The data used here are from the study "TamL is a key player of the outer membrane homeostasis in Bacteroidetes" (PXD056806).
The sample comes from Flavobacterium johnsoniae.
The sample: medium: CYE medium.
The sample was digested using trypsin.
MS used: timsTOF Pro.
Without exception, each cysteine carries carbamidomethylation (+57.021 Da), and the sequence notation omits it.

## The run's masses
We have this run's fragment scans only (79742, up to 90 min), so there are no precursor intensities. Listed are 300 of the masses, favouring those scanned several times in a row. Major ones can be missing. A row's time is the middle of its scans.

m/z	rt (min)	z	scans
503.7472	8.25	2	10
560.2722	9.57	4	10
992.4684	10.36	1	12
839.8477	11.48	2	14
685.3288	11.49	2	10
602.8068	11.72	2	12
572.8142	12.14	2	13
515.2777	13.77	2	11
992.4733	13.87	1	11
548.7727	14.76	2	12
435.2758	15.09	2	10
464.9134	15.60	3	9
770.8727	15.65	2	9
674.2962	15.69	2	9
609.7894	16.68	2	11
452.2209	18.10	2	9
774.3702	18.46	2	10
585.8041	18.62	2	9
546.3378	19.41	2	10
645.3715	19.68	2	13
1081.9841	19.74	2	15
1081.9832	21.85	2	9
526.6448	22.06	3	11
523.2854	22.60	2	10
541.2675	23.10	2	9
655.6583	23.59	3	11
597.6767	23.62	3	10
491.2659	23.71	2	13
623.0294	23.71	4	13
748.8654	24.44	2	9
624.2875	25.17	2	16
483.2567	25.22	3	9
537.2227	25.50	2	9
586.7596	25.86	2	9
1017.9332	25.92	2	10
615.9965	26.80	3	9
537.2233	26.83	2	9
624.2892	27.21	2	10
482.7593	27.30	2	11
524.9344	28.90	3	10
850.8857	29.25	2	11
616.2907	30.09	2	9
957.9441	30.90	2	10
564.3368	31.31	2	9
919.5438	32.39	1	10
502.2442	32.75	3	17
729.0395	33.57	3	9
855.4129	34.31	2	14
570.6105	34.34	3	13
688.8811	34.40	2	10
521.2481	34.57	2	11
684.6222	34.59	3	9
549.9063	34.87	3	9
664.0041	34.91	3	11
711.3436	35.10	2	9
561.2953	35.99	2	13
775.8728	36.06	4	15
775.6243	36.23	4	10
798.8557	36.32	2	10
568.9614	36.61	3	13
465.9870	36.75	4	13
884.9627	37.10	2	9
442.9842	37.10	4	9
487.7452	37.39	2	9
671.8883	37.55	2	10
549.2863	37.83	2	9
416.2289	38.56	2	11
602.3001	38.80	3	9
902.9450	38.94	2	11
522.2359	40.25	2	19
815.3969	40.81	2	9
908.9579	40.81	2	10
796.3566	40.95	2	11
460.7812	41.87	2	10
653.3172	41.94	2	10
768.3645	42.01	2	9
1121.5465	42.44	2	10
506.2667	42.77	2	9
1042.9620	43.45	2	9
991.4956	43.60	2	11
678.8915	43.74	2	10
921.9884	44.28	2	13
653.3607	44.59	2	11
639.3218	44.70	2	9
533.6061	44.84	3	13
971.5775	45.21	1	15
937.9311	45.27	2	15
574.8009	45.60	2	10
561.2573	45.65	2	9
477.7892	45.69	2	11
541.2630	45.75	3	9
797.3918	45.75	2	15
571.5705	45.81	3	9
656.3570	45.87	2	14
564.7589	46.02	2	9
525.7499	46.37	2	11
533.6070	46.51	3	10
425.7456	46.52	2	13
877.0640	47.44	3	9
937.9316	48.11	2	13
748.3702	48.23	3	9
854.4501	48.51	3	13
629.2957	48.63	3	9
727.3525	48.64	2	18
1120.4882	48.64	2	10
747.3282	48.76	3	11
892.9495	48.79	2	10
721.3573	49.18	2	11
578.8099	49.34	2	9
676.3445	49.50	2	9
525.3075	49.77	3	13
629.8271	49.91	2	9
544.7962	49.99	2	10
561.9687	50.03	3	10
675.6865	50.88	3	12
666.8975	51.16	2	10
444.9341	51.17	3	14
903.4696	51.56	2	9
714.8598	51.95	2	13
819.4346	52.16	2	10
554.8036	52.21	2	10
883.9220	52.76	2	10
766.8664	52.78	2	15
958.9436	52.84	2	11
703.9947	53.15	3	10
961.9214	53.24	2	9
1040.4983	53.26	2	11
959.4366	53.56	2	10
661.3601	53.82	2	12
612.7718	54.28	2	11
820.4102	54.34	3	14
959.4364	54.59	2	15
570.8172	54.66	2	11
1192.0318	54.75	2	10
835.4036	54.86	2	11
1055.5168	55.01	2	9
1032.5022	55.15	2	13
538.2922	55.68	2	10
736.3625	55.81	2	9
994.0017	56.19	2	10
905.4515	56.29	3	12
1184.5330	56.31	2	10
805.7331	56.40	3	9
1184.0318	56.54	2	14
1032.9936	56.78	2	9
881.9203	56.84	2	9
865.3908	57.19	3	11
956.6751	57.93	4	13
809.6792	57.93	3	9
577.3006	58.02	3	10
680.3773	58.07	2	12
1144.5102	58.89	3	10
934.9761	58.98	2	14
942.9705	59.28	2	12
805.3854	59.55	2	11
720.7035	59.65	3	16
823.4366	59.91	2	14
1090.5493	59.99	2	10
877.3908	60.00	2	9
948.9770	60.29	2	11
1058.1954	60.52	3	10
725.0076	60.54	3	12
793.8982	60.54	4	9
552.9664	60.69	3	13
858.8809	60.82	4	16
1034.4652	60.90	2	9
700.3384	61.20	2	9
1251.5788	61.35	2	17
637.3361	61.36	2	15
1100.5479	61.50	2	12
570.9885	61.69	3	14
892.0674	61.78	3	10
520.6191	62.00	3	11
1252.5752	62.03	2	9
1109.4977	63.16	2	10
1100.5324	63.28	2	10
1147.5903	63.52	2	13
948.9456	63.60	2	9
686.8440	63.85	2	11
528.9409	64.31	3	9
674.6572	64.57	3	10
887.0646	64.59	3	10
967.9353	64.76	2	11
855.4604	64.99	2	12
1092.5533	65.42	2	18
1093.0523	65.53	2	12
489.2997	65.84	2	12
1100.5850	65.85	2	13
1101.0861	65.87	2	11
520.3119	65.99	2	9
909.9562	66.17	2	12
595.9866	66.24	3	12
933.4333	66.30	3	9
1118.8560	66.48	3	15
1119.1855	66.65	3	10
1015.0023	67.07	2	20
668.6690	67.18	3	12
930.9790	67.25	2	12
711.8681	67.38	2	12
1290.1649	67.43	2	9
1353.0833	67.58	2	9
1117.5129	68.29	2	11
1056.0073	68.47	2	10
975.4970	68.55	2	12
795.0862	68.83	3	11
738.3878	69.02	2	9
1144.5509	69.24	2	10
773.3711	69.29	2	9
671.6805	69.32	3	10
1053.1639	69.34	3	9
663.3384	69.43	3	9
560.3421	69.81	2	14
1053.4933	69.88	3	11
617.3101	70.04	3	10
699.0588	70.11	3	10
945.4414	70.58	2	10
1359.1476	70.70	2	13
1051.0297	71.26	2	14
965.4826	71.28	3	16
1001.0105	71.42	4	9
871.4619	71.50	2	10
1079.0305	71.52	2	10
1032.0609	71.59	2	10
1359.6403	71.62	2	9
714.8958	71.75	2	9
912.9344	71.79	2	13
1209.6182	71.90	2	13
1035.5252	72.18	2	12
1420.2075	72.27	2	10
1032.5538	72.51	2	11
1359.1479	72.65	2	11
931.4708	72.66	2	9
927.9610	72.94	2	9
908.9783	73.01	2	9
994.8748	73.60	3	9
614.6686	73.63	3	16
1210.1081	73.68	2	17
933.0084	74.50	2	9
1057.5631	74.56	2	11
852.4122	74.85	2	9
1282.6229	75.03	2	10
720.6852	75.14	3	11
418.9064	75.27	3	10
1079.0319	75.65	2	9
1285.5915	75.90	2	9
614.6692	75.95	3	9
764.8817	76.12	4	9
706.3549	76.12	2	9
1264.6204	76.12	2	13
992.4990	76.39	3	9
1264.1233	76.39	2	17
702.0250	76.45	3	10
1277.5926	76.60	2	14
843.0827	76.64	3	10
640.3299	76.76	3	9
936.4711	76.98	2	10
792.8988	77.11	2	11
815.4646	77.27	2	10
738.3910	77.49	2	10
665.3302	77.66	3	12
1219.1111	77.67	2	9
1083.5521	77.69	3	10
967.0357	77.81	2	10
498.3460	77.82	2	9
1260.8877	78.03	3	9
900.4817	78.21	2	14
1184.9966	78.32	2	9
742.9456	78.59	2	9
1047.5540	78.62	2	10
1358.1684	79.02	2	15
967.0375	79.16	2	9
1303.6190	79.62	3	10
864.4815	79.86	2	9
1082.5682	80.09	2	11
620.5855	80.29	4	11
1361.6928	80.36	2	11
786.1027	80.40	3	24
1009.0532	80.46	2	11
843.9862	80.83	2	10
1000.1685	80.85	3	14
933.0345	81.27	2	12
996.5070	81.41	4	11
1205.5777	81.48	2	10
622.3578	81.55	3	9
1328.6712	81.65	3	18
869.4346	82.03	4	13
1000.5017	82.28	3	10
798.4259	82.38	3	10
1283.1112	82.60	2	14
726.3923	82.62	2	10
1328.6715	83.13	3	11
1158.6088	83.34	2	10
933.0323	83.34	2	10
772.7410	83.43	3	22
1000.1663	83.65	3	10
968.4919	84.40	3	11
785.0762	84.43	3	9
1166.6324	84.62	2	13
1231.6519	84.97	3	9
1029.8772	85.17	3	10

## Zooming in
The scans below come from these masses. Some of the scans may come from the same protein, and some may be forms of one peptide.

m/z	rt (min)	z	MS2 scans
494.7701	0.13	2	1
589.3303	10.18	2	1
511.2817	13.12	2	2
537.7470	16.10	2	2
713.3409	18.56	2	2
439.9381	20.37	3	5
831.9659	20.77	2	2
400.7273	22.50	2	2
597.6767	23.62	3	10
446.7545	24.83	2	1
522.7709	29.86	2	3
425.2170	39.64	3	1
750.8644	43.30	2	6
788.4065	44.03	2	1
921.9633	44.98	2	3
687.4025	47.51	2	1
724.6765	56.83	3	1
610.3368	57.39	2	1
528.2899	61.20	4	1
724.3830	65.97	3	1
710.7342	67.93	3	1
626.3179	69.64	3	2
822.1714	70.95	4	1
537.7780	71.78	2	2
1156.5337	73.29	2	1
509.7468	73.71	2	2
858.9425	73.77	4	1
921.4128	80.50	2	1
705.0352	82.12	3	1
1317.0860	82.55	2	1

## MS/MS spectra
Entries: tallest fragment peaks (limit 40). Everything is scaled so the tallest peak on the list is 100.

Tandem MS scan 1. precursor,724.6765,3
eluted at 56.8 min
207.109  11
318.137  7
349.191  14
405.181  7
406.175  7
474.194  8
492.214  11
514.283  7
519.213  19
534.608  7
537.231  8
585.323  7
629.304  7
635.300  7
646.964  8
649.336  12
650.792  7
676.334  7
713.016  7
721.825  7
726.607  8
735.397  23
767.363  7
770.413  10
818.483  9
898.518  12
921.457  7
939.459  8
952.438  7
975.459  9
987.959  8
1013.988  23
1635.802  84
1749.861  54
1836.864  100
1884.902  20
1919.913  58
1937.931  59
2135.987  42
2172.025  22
Top candidate: FSTSNPQDMHESILHVMAK, 0.90
Fragment ions:
y3: 349.19
y5: 585.32
y8: 898.52
y9^2: 514.28
y14: 1635.80
y15: 1749.86
y16: 1836.86
y17: 1937.93
b5: 537.23
y17-H2O: 1919.91
b4-H2O: 405.18
b5-H2O: 519.21
a2: 207.11
parent: 2172.03

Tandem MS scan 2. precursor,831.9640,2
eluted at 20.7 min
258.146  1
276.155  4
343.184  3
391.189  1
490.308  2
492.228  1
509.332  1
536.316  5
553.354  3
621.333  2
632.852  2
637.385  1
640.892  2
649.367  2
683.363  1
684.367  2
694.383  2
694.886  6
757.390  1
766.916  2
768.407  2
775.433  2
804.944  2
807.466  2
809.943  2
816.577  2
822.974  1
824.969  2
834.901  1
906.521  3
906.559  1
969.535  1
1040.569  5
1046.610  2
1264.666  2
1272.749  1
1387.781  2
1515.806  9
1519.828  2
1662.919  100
Top candidate: LALTHSALVHKTDEK, 0.99
Fragment ions:
y2: 276.16
y3: 391.19
y4: 492.23
y6: 757.39
y8: 969.54
y9: 1040.57
y11: 1264.67
y12^2: 683.36
y14^2: 775.43
b5: 536.32
b7: 694.38
b8: 807.47
b9: 906.56
b12: 1272.75
b13: 1387.78
y2-H2O: 258.15
y14-NH3^2: 766.92
parent: 1662.92

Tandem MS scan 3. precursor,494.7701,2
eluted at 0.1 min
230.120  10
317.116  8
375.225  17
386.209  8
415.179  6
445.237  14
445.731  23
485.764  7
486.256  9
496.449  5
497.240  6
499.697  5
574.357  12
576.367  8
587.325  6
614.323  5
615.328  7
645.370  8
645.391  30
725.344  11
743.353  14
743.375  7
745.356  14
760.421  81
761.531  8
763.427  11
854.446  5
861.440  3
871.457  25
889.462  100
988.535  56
Top candidate: VEDAAKEVK, 0.99
Fragment ions:
y3: 375.23
y5: 574.36
y6: 645.39
y7: 760.42
y8: 889.46
y8^2: 445.24
b4: 415.18
b6: 614.32
b7: 743.35
y8-H2O: 871.46
b7-H2O: 725.34
parent-H2O^2: 485.76
parent-NH3^2: 486.26
parent: 988.54

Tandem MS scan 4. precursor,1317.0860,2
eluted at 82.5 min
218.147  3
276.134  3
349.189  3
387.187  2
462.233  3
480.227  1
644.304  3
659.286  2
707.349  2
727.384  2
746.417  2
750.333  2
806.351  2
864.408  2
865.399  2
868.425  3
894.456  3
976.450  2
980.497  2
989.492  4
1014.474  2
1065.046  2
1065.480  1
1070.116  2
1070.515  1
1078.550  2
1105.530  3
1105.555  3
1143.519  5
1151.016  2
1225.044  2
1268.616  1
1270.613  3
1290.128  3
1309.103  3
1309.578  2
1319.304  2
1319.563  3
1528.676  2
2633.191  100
Top candidate: SVFQQCLELYPMDEWNLMMAK, 0.90
Fragment ions:
y2: 218.15
y3: 349.19
y4: 480.23
y6: 707.35
y12: 1528.68
b4: 462.23
b6: 750.33
b9: 1105.53
b10: 1268.62
parent: 2633.19

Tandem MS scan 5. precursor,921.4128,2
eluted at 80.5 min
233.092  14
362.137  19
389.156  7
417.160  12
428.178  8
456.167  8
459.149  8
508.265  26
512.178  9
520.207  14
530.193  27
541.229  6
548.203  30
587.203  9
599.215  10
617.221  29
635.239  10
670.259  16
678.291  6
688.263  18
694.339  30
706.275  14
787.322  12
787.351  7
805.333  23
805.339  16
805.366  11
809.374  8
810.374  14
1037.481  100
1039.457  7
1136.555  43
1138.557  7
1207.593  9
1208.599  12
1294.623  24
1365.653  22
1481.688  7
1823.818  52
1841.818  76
Top candidate: TMEDASAVDLDWFWR, 0.99
Fragment ions:
y3: 508.27
y4: 694.34
y5: 809.37
y7: 1037.48
y8: 1136.56
y9: 1207.59
y10: 1294.62
y11: 1365.65
y13^2: 805.37
b2: 233.09
b3: 362.14
b5: 548.20
b6: 635.24
b7: 706.28
b8: 805.34
b4-H2O: 459.15
b5-H2O: 530.19
b6-H2O: 617.22
b7-H2O: 688.26
b8-H2O: 787.32
a5: 520.21
parent: 1841.82
y9 M+1: 1208.60

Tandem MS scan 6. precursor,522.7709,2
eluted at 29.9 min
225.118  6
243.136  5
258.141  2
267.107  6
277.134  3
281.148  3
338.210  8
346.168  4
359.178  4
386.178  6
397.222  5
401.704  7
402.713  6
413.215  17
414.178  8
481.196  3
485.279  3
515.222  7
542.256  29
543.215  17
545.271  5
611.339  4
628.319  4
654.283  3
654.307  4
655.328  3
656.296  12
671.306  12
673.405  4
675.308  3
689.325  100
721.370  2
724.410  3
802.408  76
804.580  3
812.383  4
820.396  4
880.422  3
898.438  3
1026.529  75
Top candidate: ELIFEHEK, 0.99
Fragment ions:
y3: 413.22
y4: 542.26
y5: 689.33
y6: 802.41
y6^2: 401.70
b2: 243.14
b7: 898.44
y2-H2O: 258.14
y5-H2O: 671.31
b3-H2O: 338.21
b4-H2O: 485.28
b7-H2O: 880.42
int(EH): 267.11
int(FEH): 414.18

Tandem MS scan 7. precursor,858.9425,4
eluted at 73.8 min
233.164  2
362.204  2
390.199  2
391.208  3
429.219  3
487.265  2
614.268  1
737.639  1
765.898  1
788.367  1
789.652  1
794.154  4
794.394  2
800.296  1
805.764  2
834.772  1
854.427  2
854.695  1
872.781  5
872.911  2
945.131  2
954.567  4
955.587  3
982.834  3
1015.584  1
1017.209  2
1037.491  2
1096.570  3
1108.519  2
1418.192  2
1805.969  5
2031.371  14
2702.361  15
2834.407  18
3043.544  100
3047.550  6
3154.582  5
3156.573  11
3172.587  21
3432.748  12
Top candidate: FLEPIMSNSETIHQFGNNAYGKPATGLNILR, 0.60
Fragment ions:
y9: 954.57
y17: 1805.97
y25: 2702.36
y26^3: 945.13
y27^3: 982.83
y28: 3043.54
y29: 3172.59
b3: 390.20
y29-H2O: 3154.58
a2: 233.16
a3: 362.20
parent-H2O^4: 854.43
parent: 3432.75
int(PIMS): 429.22

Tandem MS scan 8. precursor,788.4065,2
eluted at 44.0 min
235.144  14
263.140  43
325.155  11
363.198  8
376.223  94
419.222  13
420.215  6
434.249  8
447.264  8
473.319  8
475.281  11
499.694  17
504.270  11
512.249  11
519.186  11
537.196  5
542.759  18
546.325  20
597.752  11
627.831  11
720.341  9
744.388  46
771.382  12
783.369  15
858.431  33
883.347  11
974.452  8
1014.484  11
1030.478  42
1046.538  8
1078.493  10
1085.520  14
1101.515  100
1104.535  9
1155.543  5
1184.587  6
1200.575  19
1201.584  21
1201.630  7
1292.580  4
Top candidate: VYLVAGDNPEVNASK, 0.99
Fragment ions:
y4: 419.22
y7: 744.39
y8: 858.43
y10: 1030.48
y11: 1101.52
y12: 1200.58
b2: 263.14
b3: 376.22
b5: 546.33
a2: 235.14
y12 M+1: 1201.58

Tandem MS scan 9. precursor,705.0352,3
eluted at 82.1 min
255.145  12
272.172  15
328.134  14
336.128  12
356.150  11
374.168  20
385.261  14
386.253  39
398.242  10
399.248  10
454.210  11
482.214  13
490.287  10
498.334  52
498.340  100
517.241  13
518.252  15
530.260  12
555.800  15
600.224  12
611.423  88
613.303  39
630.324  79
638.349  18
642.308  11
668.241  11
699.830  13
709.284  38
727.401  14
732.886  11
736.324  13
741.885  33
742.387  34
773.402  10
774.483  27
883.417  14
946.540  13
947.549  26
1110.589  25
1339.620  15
Top candidate: unassigned
Part of the spectrum fits: TMLGNIPFEYGDYLIIPR, 3+, precursor 704.70. Ions: y2 272.17, y4 498.34, b5 517.24, y5 611.42, b6 630.32, y6 774.48, y8 946.54

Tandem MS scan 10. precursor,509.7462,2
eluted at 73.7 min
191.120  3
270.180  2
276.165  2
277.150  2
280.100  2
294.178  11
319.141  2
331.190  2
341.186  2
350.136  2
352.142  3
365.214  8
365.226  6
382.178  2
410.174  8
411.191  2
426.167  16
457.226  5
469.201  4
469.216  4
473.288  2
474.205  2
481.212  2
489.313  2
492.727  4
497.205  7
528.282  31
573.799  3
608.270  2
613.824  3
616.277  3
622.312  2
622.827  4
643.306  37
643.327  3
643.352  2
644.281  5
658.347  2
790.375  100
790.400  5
Top candidate: DLFDYAFK, 0.99
Fragment ions:
y2: 294.18
y3: 365.21
y4: 528.28
y5: 643.31
y6: 790.38
y2-NH3: 277.15
int(DYA): 350.14
int(YAF): 382.18
int(FDY): 426.17

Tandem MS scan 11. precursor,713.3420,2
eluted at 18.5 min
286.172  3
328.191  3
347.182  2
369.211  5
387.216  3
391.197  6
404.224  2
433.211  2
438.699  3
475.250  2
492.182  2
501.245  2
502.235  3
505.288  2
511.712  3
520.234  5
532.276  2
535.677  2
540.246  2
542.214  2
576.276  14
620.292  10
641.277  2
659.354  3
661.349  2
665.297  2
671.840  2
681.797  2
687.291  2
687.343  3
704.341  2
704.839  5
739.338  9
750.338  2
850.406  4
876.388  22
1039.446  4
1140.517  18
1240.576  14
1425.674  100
Top candidate: SVVTYHYGQSER, 0.99
Fragment ions:
y3: 391.20
y5: 576.28
y6: 739.34
y7: 876.39
y7^2: 438.70
y8: 1039.45
y8^2: 520.23
y9: 1140.52
y10^2: 620.29
b3: 286.17
b6: 687.34
b7: 850.41
y4-H2O: 501.25
y4-NH3: 502.24
y8-NH3^2: 511.71
b4-H2O: 369.21
b5-H2O: 532.28
a6: 659.35
parent-H2O^2: 704.34
parent-NH3^2: 704.84
parent: 1425.67

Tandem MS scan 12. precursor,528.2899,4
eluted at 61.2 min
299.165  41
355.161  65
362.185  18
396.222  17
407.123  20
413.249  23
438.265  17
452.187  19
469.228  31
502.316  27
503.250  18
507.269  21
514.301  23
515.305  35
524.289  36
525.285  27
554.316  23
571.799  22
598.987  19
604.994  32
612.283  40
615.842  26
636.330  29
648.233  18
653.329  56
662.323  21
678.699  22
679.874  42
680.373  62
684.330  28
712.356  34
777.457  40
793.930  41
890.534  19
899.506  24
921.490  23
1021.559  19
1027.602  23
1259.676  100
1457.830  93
Top candidate: QAVPQEVVTMHIEPLYKK, 0.99
Fragment ions:
y3: 438.27
y6: 777.46
y7: 890.53
y8: 1027.60
y8^2: 514.30
y10: 1259.68
y11^2: 679.87
y12: 1457.83
y13^2: 793.93
b4: 396.22
b5: 524.29
b6: 653.33
int(PQE): 355.16
int(EPLY): 503.25
y11^2 M+1: 680.37

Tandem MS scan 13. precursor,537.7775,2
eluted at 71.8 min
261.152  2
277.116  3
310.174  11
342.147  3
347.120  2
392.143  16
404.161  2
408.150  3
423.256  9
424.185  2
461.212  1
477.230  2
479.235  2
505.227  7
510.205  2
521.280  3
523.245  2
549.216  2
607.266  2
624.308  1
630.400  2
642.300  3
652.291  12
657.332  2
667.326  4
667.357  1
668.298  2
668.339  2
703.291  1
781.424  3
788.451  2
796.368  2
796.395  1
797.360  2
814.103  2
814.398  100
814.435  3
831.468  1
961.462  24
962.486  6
Top candidate: IFFEDLYK, 0.99
Fragment ions:
y2: 310.17
y3: 423.26
y5: 667.33
y6: 814.40
y7: 961.46
b5: 652.29
y6-NH3: 797.36
int(FE): 277.12
int(FED): 392.14
int(FFE): 424.19
int(FEDL): 505.23

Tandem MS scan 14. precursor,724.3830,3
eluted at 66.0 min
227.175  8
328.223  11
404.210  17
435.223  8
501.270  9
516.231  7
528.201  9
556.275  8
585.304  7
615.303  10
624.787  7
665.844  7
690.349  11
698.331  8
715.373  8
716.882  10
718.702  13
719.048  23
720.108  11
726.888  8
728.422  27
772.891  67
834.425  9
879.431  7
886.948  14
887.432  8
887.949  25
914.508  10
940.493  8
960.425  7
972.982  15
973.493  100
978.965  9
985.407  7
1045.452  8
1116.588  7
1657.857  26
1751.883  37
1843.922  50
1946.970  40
Top candidate: LLTADIDVTNNSWPKVEQK, 0.99
Fragment ions:
y3: 404.21
y6: 728.42
y7: 914.51
y8^2: 501.27
y11^2: 665.84
y12^2: 715.37
y13^2: 772.89
y14: 1657.86
y15^2: 886.95
y16: 1843.92
y17^2: 972.98
b2: 227.18
b3: 328.22
b17-NH3^2: 940.49
parent-NH3^3: 718.70

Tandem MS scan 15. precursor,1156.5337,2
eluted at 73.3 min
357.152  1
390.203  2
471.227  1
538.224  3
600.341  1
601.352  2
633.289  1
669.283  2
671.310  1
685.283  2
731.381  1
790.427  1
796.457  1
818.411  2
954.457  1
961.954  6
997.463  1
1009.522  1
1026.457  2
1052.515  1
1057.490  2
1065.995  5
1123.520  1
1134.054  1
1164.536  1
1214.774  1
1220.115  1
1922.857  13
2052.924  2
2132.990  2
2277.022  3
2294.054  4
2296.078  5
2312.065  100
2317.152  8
Top candidate: FLEPIMSNSETIHQFGNNAY, 0.90
Fragment ions:
y5: 538.22
y6: 685.28
y10: 1164.54
y17: 1922.86
y17^2: 961.95
y18^2: 1026.46
b3: 390.20
b5: 600.34
b6: 731.38
b7: 818.41
b19^2: 1066.00
b19-NH3^2: 1057.49
parent: 2312.07
int(GNNA): 357.15
int(EPIM): 471.23

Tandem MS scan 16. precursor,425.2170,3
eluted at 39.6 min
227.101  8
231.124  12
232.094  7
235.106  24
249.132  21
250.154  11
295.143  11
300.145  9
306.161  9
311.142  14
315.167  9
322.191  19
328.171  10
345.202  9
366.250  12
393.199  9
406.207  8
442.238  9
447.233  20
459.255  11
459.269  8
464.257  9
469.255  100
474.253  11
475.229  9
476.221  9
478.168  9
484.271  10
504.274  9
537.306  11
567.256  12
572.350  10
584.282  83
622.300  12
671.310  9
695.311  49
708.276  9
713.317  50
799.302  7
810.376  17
Top candidate: KHPTPEDFFR, 0.99
Fragment ions:
y2: 322.19
y3: 469.26
y4: 584.28
y5: 713.32
y6: 810.38
b4: 464.26
y4-NH3: 567.26
y5-H2O: 695.31
b2-NH3: 249.13
b3-H2O: 345.20
b4-NH3: 447.23
int(PE): 227.10
int(FF): 295.14

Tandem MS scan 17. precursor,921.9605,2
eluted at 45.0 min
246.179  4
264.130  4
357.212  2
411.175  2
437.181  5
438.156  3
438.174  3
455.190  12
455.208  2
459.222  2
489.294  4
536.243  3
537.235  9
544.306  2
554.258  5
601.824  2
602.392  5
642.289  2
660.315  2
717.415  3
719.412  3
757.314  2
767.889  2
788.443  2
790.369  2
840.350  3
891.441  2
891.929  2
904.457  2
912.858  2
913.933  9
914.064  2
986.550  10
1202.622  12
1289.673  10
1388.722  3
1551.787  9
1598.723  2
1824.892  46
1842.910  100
Top candidate: QYYVSDTPTADIKDVK, 0.99
Fragment ions:
y2: 246.18
y4: 489.29
y5: 602.39
y6: 717.42
y7: 788.44
y9: 986.55
y10^2: 544.31
y11: 1202.62
y11^2: 601.82
y12: 1289.67
y13: 1388.72
y14: 1551.79
b3: 455.19
b4: 554.26
y14-NH3^2: 767.89
b3-H2O: 437.18
b3-NH3: 438.17
b4-H2O: 536.24
b4-NH3: 537.24
b7-NH3: 840.35
b14-H2O^2: 790.37
a2: 264.13
parent: 1842.91
int(DIK): 357.21

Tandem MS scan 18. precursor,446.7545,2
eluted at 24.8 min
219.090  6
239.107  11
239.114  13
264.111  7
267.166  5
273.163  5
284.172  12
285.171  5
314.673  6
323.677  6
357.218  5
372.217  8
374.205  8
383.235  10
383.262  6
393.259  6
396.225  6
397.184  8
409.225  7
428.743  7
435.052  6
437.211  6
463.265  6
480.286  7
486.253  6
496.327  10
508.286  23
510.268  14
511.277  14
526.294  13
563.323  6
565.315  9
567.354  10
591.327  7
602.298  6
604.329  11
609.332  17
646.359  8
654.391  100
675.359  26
Top candidate: THSALVHK, 0.99
Fragment ions:
y2: 284.17
y3: 383.24
y4: 496.33
y5: 567.35
y6: 654.39
y7^2: 396.23
b2: 239.11
b4: 397.18
b5: 510.27
b6: 609.33
b6-H2O: 591.33

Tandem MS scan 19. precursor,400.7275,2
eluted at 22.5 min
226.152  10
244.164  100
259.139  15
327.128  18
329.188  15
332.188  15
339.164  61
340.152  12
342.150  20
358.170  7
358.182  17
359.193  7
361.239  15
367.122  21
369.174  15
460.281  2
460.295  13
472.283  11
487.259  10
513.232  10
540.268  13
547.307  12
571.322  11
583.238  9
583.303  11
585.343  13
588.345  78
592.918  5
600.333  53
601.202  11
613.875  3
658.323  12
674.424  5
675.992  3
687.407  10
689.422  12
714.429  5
Top candidate: SIQIDPK, 0.98
Fragment ions:
y2: 244.16
y3: 359.19
y4: 472.28
y5: 600.33
b3: 329.19
y5-NH3: 583.30
b5-NH3: 540.27

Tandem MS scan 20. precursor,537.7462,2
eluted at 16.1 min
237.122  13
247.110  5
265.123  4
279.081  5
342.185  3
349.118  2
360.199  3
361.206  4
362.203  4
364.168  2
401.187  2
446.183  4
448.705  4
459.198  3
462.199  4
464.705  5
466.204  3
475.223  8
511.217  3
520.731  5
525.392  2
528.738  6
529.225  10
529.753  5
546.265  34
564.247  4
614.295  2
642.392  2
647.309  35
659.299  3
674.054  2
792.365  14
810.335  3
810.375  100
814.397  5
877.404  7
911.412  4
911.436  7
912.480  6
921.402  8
Top candidate: YTVSDYNGR, 0.90
Fragment ions:
y7: 810.38
y8: 911.41
b2: 265.12
y7-H2O: 792.37
b2-H2O: 247.11
a2: 237.12
parent-H2O^2: 528.74
parent-NH3^2: 529.23

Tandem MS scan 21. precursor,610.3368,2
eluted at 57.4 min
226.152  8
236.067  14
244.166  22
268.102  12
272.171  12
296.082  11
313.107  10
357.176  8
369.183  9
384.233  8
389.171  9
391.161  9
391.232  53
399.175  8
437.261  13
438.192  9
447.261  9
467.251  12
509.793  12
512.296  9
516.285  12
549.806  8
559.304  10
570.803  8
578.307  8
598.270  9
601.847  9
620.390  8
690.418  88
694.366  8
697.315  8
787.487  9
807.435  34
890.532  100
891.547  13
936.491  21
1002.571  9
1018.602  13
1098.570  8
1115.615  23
Top candidate: NSQSITVVFPK, 0.99
Fragment ions:
y2: 244.17
y3: 391.23
y6: 690.42
y8: 890.53
y9: 1018.60
y9^2: 509.79
y8-NH3^2: 437.26
int(TVVF): 447.26

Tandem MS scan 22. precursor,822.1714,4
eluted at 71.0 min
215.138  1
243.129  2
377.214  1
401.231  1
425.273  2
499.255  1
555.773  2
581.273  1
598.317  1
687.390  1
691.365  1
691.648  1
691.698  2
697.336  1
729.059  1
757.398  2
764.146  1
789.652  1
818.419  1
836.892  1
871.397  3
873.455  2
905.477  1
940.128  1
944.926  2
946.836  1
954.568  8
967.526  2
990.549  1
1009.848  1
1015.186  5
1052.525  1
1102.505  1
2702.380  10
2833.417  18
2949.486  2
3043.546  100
Top candidate: LEPIMSNSETIHQFGNNAYGKPATGLNILR, 0.60
Fragment ions:
y9: 954.57
y13^2: 687.39
y18^2: 967.53
y25: 2702.38
y26: 2833.42
y28: 3043.55
y28^3: 1015.19
b2: 243.13
b10: 1102.51
a2: 215.14

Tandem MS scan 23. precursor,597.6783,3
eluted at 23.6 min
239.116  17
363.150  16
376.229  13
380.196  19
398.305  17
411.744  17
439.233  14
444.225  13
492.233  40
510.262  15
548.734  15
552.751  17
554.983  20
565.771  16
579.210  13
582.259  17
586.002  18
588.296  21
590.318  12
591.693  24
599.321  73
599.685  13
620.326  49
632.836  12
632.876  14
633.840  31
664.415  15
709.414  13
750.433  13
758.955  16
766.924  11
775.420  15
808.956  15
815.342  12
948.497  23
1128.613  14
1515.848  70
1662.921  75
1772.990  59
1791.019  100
Compared with scan 2, the neutral mass is about 128.10 Da heavier. Recurring here: scan 2's y4 and y14^2. Moved by the same mass: scan 2's b5 to 664.42 (b6 here).
Top candidate: KLALTHSALVHKTDEK, 0.99
Fragment ions:
y4: 492.23
y5: 620.33
y11^2: 632.84
y14^2: 775.42
y15: 1662.92
b6: 664.42
b7^2: 376.23
b8^2: 411.74
parent: 1791.02
int(LTHS): 439.23

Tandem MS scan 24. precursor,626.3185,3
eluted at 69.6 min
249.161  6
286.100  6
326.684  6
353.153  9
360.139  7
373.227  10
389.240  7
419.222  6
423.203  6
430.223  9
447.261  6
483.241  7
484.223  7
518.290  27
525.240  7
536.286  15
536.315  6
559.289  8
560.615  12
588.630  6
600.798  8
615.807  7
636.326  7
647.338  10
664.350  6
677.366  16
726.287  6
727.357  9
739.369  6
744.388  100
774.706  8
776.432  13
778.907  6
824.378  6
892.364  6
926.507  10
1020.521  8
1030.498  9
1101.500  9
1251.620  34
Relative to scan 8, the neutral mass is about 301.14 Da heavier. Shared peaks include that scan's y4, y7, y10 and y11. Shifted by that mass: that scan's b3 to 677.37 (b6 here).
Top candidate: GPFVYLVAGDNPEVNASK, 0.90
Fragment ions:
y4: 419.22
y5: 518.29
y6: 647.34
y7: 744.39
y10: 1030.50
y11: 1101.50
y12^2: 600.80
b6: 677.37
b7: 776.43
y7-NH3: 727.36
int(YLVA): 447.26

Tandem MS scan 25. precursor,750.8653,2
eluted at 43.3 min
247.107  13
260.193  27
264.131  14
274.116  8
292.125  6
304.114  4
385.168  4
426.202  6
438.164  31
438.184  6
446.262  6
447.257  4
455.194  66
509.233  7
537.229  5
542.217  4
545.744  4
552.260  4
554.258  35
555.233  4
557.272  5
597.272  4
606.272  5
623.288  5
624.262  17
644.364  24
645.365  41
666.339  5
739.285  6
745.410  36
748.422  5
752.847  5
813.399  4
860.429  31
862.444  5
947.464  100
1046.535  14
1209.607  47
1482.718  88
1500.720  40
Relative to scan 17, this peptide measures about 342.19 Da lighter. Recurring here: scan 17's b3 and b4. Shifted by that mass: scan 17's y5 to 260.19 (y2 here), y7 to 446.26 (y4 here), y9 to 644.36 (y6 here), y11 to 860.43 (y8 here), y12 to 947.46 (y9 here).
Top candidate: QYYVSDTPTADIK, 0.99
Fragment ions:
y2: 260.19
y4: 446.26
y6: 644.36
y7: 745.41
y8: 860.43
y9: 947.46
y10: 1046.54
y11: 1209.61
b2: 292.13
b3: 455.19
b4: 554.26
b2-H2O: 274.12
b3-NH3: 438.16
b4-NH3: 537.23
b5-H2O: 623.29
b5-NH3: 624.26
b6-NH3: 739.29
a2: 264.13
parent: 1500.72
int(SDT): 304.11
int(YYV): 426.20

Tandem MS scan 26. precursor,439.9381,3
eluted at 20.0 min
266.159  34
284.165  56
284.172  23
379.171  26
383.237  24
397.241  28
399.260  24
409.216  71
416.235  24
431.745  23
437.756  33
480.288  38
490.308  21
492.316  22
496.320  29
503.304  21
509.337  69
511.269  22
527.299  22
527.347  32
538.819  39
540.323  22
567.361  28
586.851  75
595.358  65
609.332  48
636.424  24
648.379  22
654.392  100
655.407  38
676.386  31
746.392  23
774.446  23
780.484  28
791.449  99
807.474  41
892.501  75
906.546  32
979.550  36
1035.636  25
Against scan 18, this peptide measures about 425.30 Da heavier. Shared peaks include that scan's y2, y3, y4, y5 and y6.
Top candidate: KLALTHSALVHK, 0.99
Fragment ions:
y2: 284.17
y3: 383.24
y4: 496.32
y5: 567.36
y6: 654.39
y7: 791.45
y8: 892.50
y9^2: 503.30
y10^2: 538.82
y11^2: 595.36
y11^3: 397.24
b5: 527.35
y2-H2O: 266.16
y8-H2O^2: 437.76
y11-NH3^2: 586.85
b5-H2O: 509.34
int(LALT): 399.26
int(HSAL): 409.22

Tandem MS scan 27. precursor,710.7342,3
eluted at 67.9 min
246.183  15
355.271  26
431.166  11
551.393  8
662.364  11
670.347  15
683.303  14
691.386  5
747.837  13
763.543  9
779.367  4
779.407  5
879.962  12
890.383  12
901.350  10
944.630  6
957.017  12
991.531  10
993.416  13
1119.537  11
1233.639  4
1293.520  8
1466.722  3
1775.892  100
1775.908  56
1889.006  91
Top candidate: IKIPVLVIHDNDDPEVSVK, 0.90
Fragment ions:
y2: 246.18
y13: 1466.72
y16: 1775.91
y17: 1889.01
b3: 355.27
b5: 551.39
b7: 763.54
y16-NH3^2: 879.96

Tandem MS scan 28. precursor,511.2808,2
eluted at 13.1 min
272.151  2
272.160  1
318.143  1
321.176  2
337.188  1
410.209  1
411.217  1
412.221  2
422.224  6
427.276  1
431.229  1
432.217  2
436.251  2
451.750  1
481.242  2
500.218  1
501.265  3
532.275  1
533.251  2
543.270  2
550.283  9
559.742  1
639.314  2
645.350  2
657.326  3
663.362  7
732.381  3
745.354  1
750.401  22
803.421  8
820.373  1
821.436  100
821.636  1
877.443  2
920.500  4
Top candidate: TVASLQTSSK, 0.99
Fragment ions:
y3: 321.18
y4: 422.22
y5: 550.28
y6: 663.36
y7: 750.40
y8: 821.44
y8^2: 411.22
y9: 920.50
b3: 272.16
y5-H2O: 532.28
y5-NH3: 533.25
y6-H2O: 645.35
y7-H2O: 732.38
y8-H2O: 803.42
y9-H2O^2: 451.75

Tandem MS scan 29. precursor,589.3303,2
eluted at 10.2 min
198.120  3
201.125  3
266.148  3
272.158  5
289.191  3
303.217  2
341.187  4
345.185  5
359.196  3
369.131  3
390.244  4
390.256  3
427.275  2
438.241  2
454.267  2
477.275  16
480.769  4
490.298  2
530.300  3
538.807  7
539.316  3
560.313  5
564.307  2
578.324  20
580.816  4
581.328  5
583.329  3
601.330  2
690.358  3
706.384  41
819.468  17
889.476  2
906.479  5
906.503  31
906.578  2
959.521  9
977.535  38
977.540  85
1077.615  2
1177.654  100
Relative to scan 28, the neutral mass is about 156.10 Da heavier. The peaks in common include that scan's b3. Shifted by that mass: scan 28's y3 to 477.28 (y4 here), y4 to 578.32 (y5 here), y5 to 706.38 (y6 here), y6 to 819.47 (y7 here), y7 to 906.50 (y8 here).
Top candidate: TVASLQTSSKR, 0.99
Fragment ions:
y2: 303.22
y3: 390.24
y4: 477.28
y5: 578.32
y6: 706.38
y7: 819.47
y8: 906.50
y9: 977.54
y10^2: 538.81
b2: 201.13
b3: 272.16
b4: 359.20
y5-H2O: 560.31
y6-NH3^2: 345.19
y8-NH3: 889.48
y9-H2O: 959.52
y10-NH3^2: 530.30
b4-H2O: 341.19
b5-H2O: 454.27
parent-NH3^2: 580.82
parent: 1177.65

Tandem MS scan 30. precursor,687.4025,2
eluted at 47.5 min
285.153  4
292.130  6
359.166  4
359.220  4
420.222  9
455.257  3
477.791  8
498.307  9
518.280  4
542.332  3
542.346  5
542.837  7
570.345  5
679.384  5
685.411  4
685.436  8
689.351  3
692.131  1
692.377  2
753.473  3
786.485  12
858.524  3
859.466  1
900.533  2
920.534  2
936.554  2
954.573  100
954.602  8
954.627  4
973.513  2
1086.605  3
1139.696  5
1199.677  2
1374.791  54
Top candidate: AYGKPATGLNILR, 0.99
Fragment ions:
y6: 685.44
y7: 786.49
y9: 954.57
y9^2: 477.79
y11: 1139.70
y11^2: 570.35
b3: 292.13
b4: 420.22
b7: 689.35
b9: 859.47
b10: 973.51
b11: 1086.61
b12: 1199.68
y4-NH3: 498.31
y9-H2O: 936.55

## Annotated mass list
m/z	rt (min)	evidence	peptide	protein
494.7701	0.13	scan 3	VEDAAKEVK	Lipoprotein (A0A1J7BT76)
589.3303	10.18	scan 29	TVASLQTSSKR	DUF4295 domain-containing protein (A0A1M5JJE6)
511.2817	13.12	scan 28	TVASLQTSSK	DUF4295 domain-containing protein (A0A1M5JJE6)
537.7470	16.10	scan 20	YTVSDYNGR	TonB-dependent receptor (A0A1M5GUY3)
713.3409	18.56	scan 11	SVVTYHYGQSER	Lysophospholipase, alpha-beta hydrolase superfamily (A0A1M5V390)
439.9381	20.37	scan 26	KLALTHSALVHK	rpmI
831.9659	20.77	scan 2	LALTHSALVHKTDEK	rpmI
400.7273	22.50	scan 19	SIQIDPK	Aminopeptidase N-like protein (A5FJ10)
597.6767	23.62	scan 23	KLALTHSALVHKTDEK	rpmI
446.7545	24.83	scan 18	THSALVHK	rpmI
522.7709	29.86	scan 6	ELIFEHEK	PAS domain S-box-containing protein (A0A1M7BGP5)
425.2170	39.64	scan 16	KHPTPEDFFR	Aminopeptidase N-like protein (A5FJ10)
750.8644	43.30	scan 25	QYYVSDTPTADIK	Aminopeptidase N-like protein (A5FJ10)
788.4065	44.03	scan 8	VYLVAGDNPEVNASK	Aminopeptidase N-like protein (A5FJ10)
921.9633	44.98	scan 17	QYYVSDTPTADIKDVK	Aminopeptidase N-like protein (A5FJ10)
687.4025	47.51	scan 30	AYGKPATGLNILR	Aminopeptidase N-like protein (A5FJ10)
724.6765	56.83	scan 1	FSTSNPQDMHESILHVMAK	miaB
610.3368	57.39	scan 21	NSQSITVVFPK	miaB
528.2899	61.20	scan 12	QAVPQEVVTMHIEPLYKK	PAS domain S-box-containing protein (A0A1M7BGP5)
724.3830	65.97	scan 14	LLTADIDVTNNSWPKVEQK	Aminopeptidase N-like protein (A5FJ10)
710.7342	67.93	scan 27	IKIPVLVIHDNDDPEVSVK	Lysophospholipase, alpha-beta hydrolase superfamily (A0A1M5V390)
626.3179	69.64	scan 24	GPFVYLVAGDNPEVNASK	Aminopeptidase N-like protein (A5FJ10)
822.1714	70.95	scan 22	LEPIMSNSETIHQFGNNAYGKPATGLNILR (uncertain)	Aminopeptidase N-like protein (A5FJ10), if the peptide is right
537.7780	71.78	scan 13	IFFEDLYK	Lysophospholipase, alpha-beta hydrolase superfamily (A0A1M5V390)
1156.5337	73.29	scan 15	FLEPIMSNSETIHQFGNNAY	Aminopeptidase N-like protein (A5FJ10)
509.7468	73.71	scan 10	DLFDYAFK	Aminopeptidase N-like protein (A5FJ10)
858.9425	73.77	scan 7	FLEPIMSNSETIHQFGNNAYGKPATGLNILR (uncertain)	Aminopeptidase N-like protein (A5FJ10), if the peptide is right
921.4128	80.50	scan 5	TMEDASAVDLDWFWR	Aminopeptidase N-like protein (A5FJ10)
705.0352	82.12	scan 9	unknown	-
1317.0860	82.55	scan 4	SVFQQCLELYPMDEWNLMMAK	mraZ

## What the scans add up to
- Scans 1 and 21: 2 peptides of tRNA-2-methylthio-N(6)-dimethylallyladenosine synthase (miaB, A5FIU2). These scans cover residues 270-288 and 439-449 of its 481 residues.
- Scans 2, 18, 23 and 26: 4 peptides of Large ribosomal subunit protein bL35 (rpmI, A5FP03). These scans cover residues 41-56 of its 65 residues.
- Scans 5, 8, 10, 14, 15, 16, 17, 19, 24, 25 and 30: 11 peptides of Aminopeptidase N-like protein (Fjoh_1773, A5FJ10). These scans cover residues 489-519, 526-533, 542-566, 584-599, 610-627 and 716-741 of its 745 residues. Scans 7 and 22 may belong here too.
- Scans 6 and 12: 2 peptides of PAS domain S-box-containing protein (SAMN05444388_105270, A0A1M7BGP5). These scans cover residues 123-140 and 174-181 of its 208 residues.
- Scans 11, 13 and 27: 3 peptides of Lysophospholipase, alpha-beta hydrolase superfamily (SAMN05444388_115113, A0A1M5V390). These scans cover residues 73-84, 206-213 and 228-246 of its 288 residues.
- Scans 28 and 29: 2 peptides of DUF4295 domain-containing protein (SAMN05444388_102562, A0A1M5JJE6). These scans cover residues 5-15 of its 50 residues.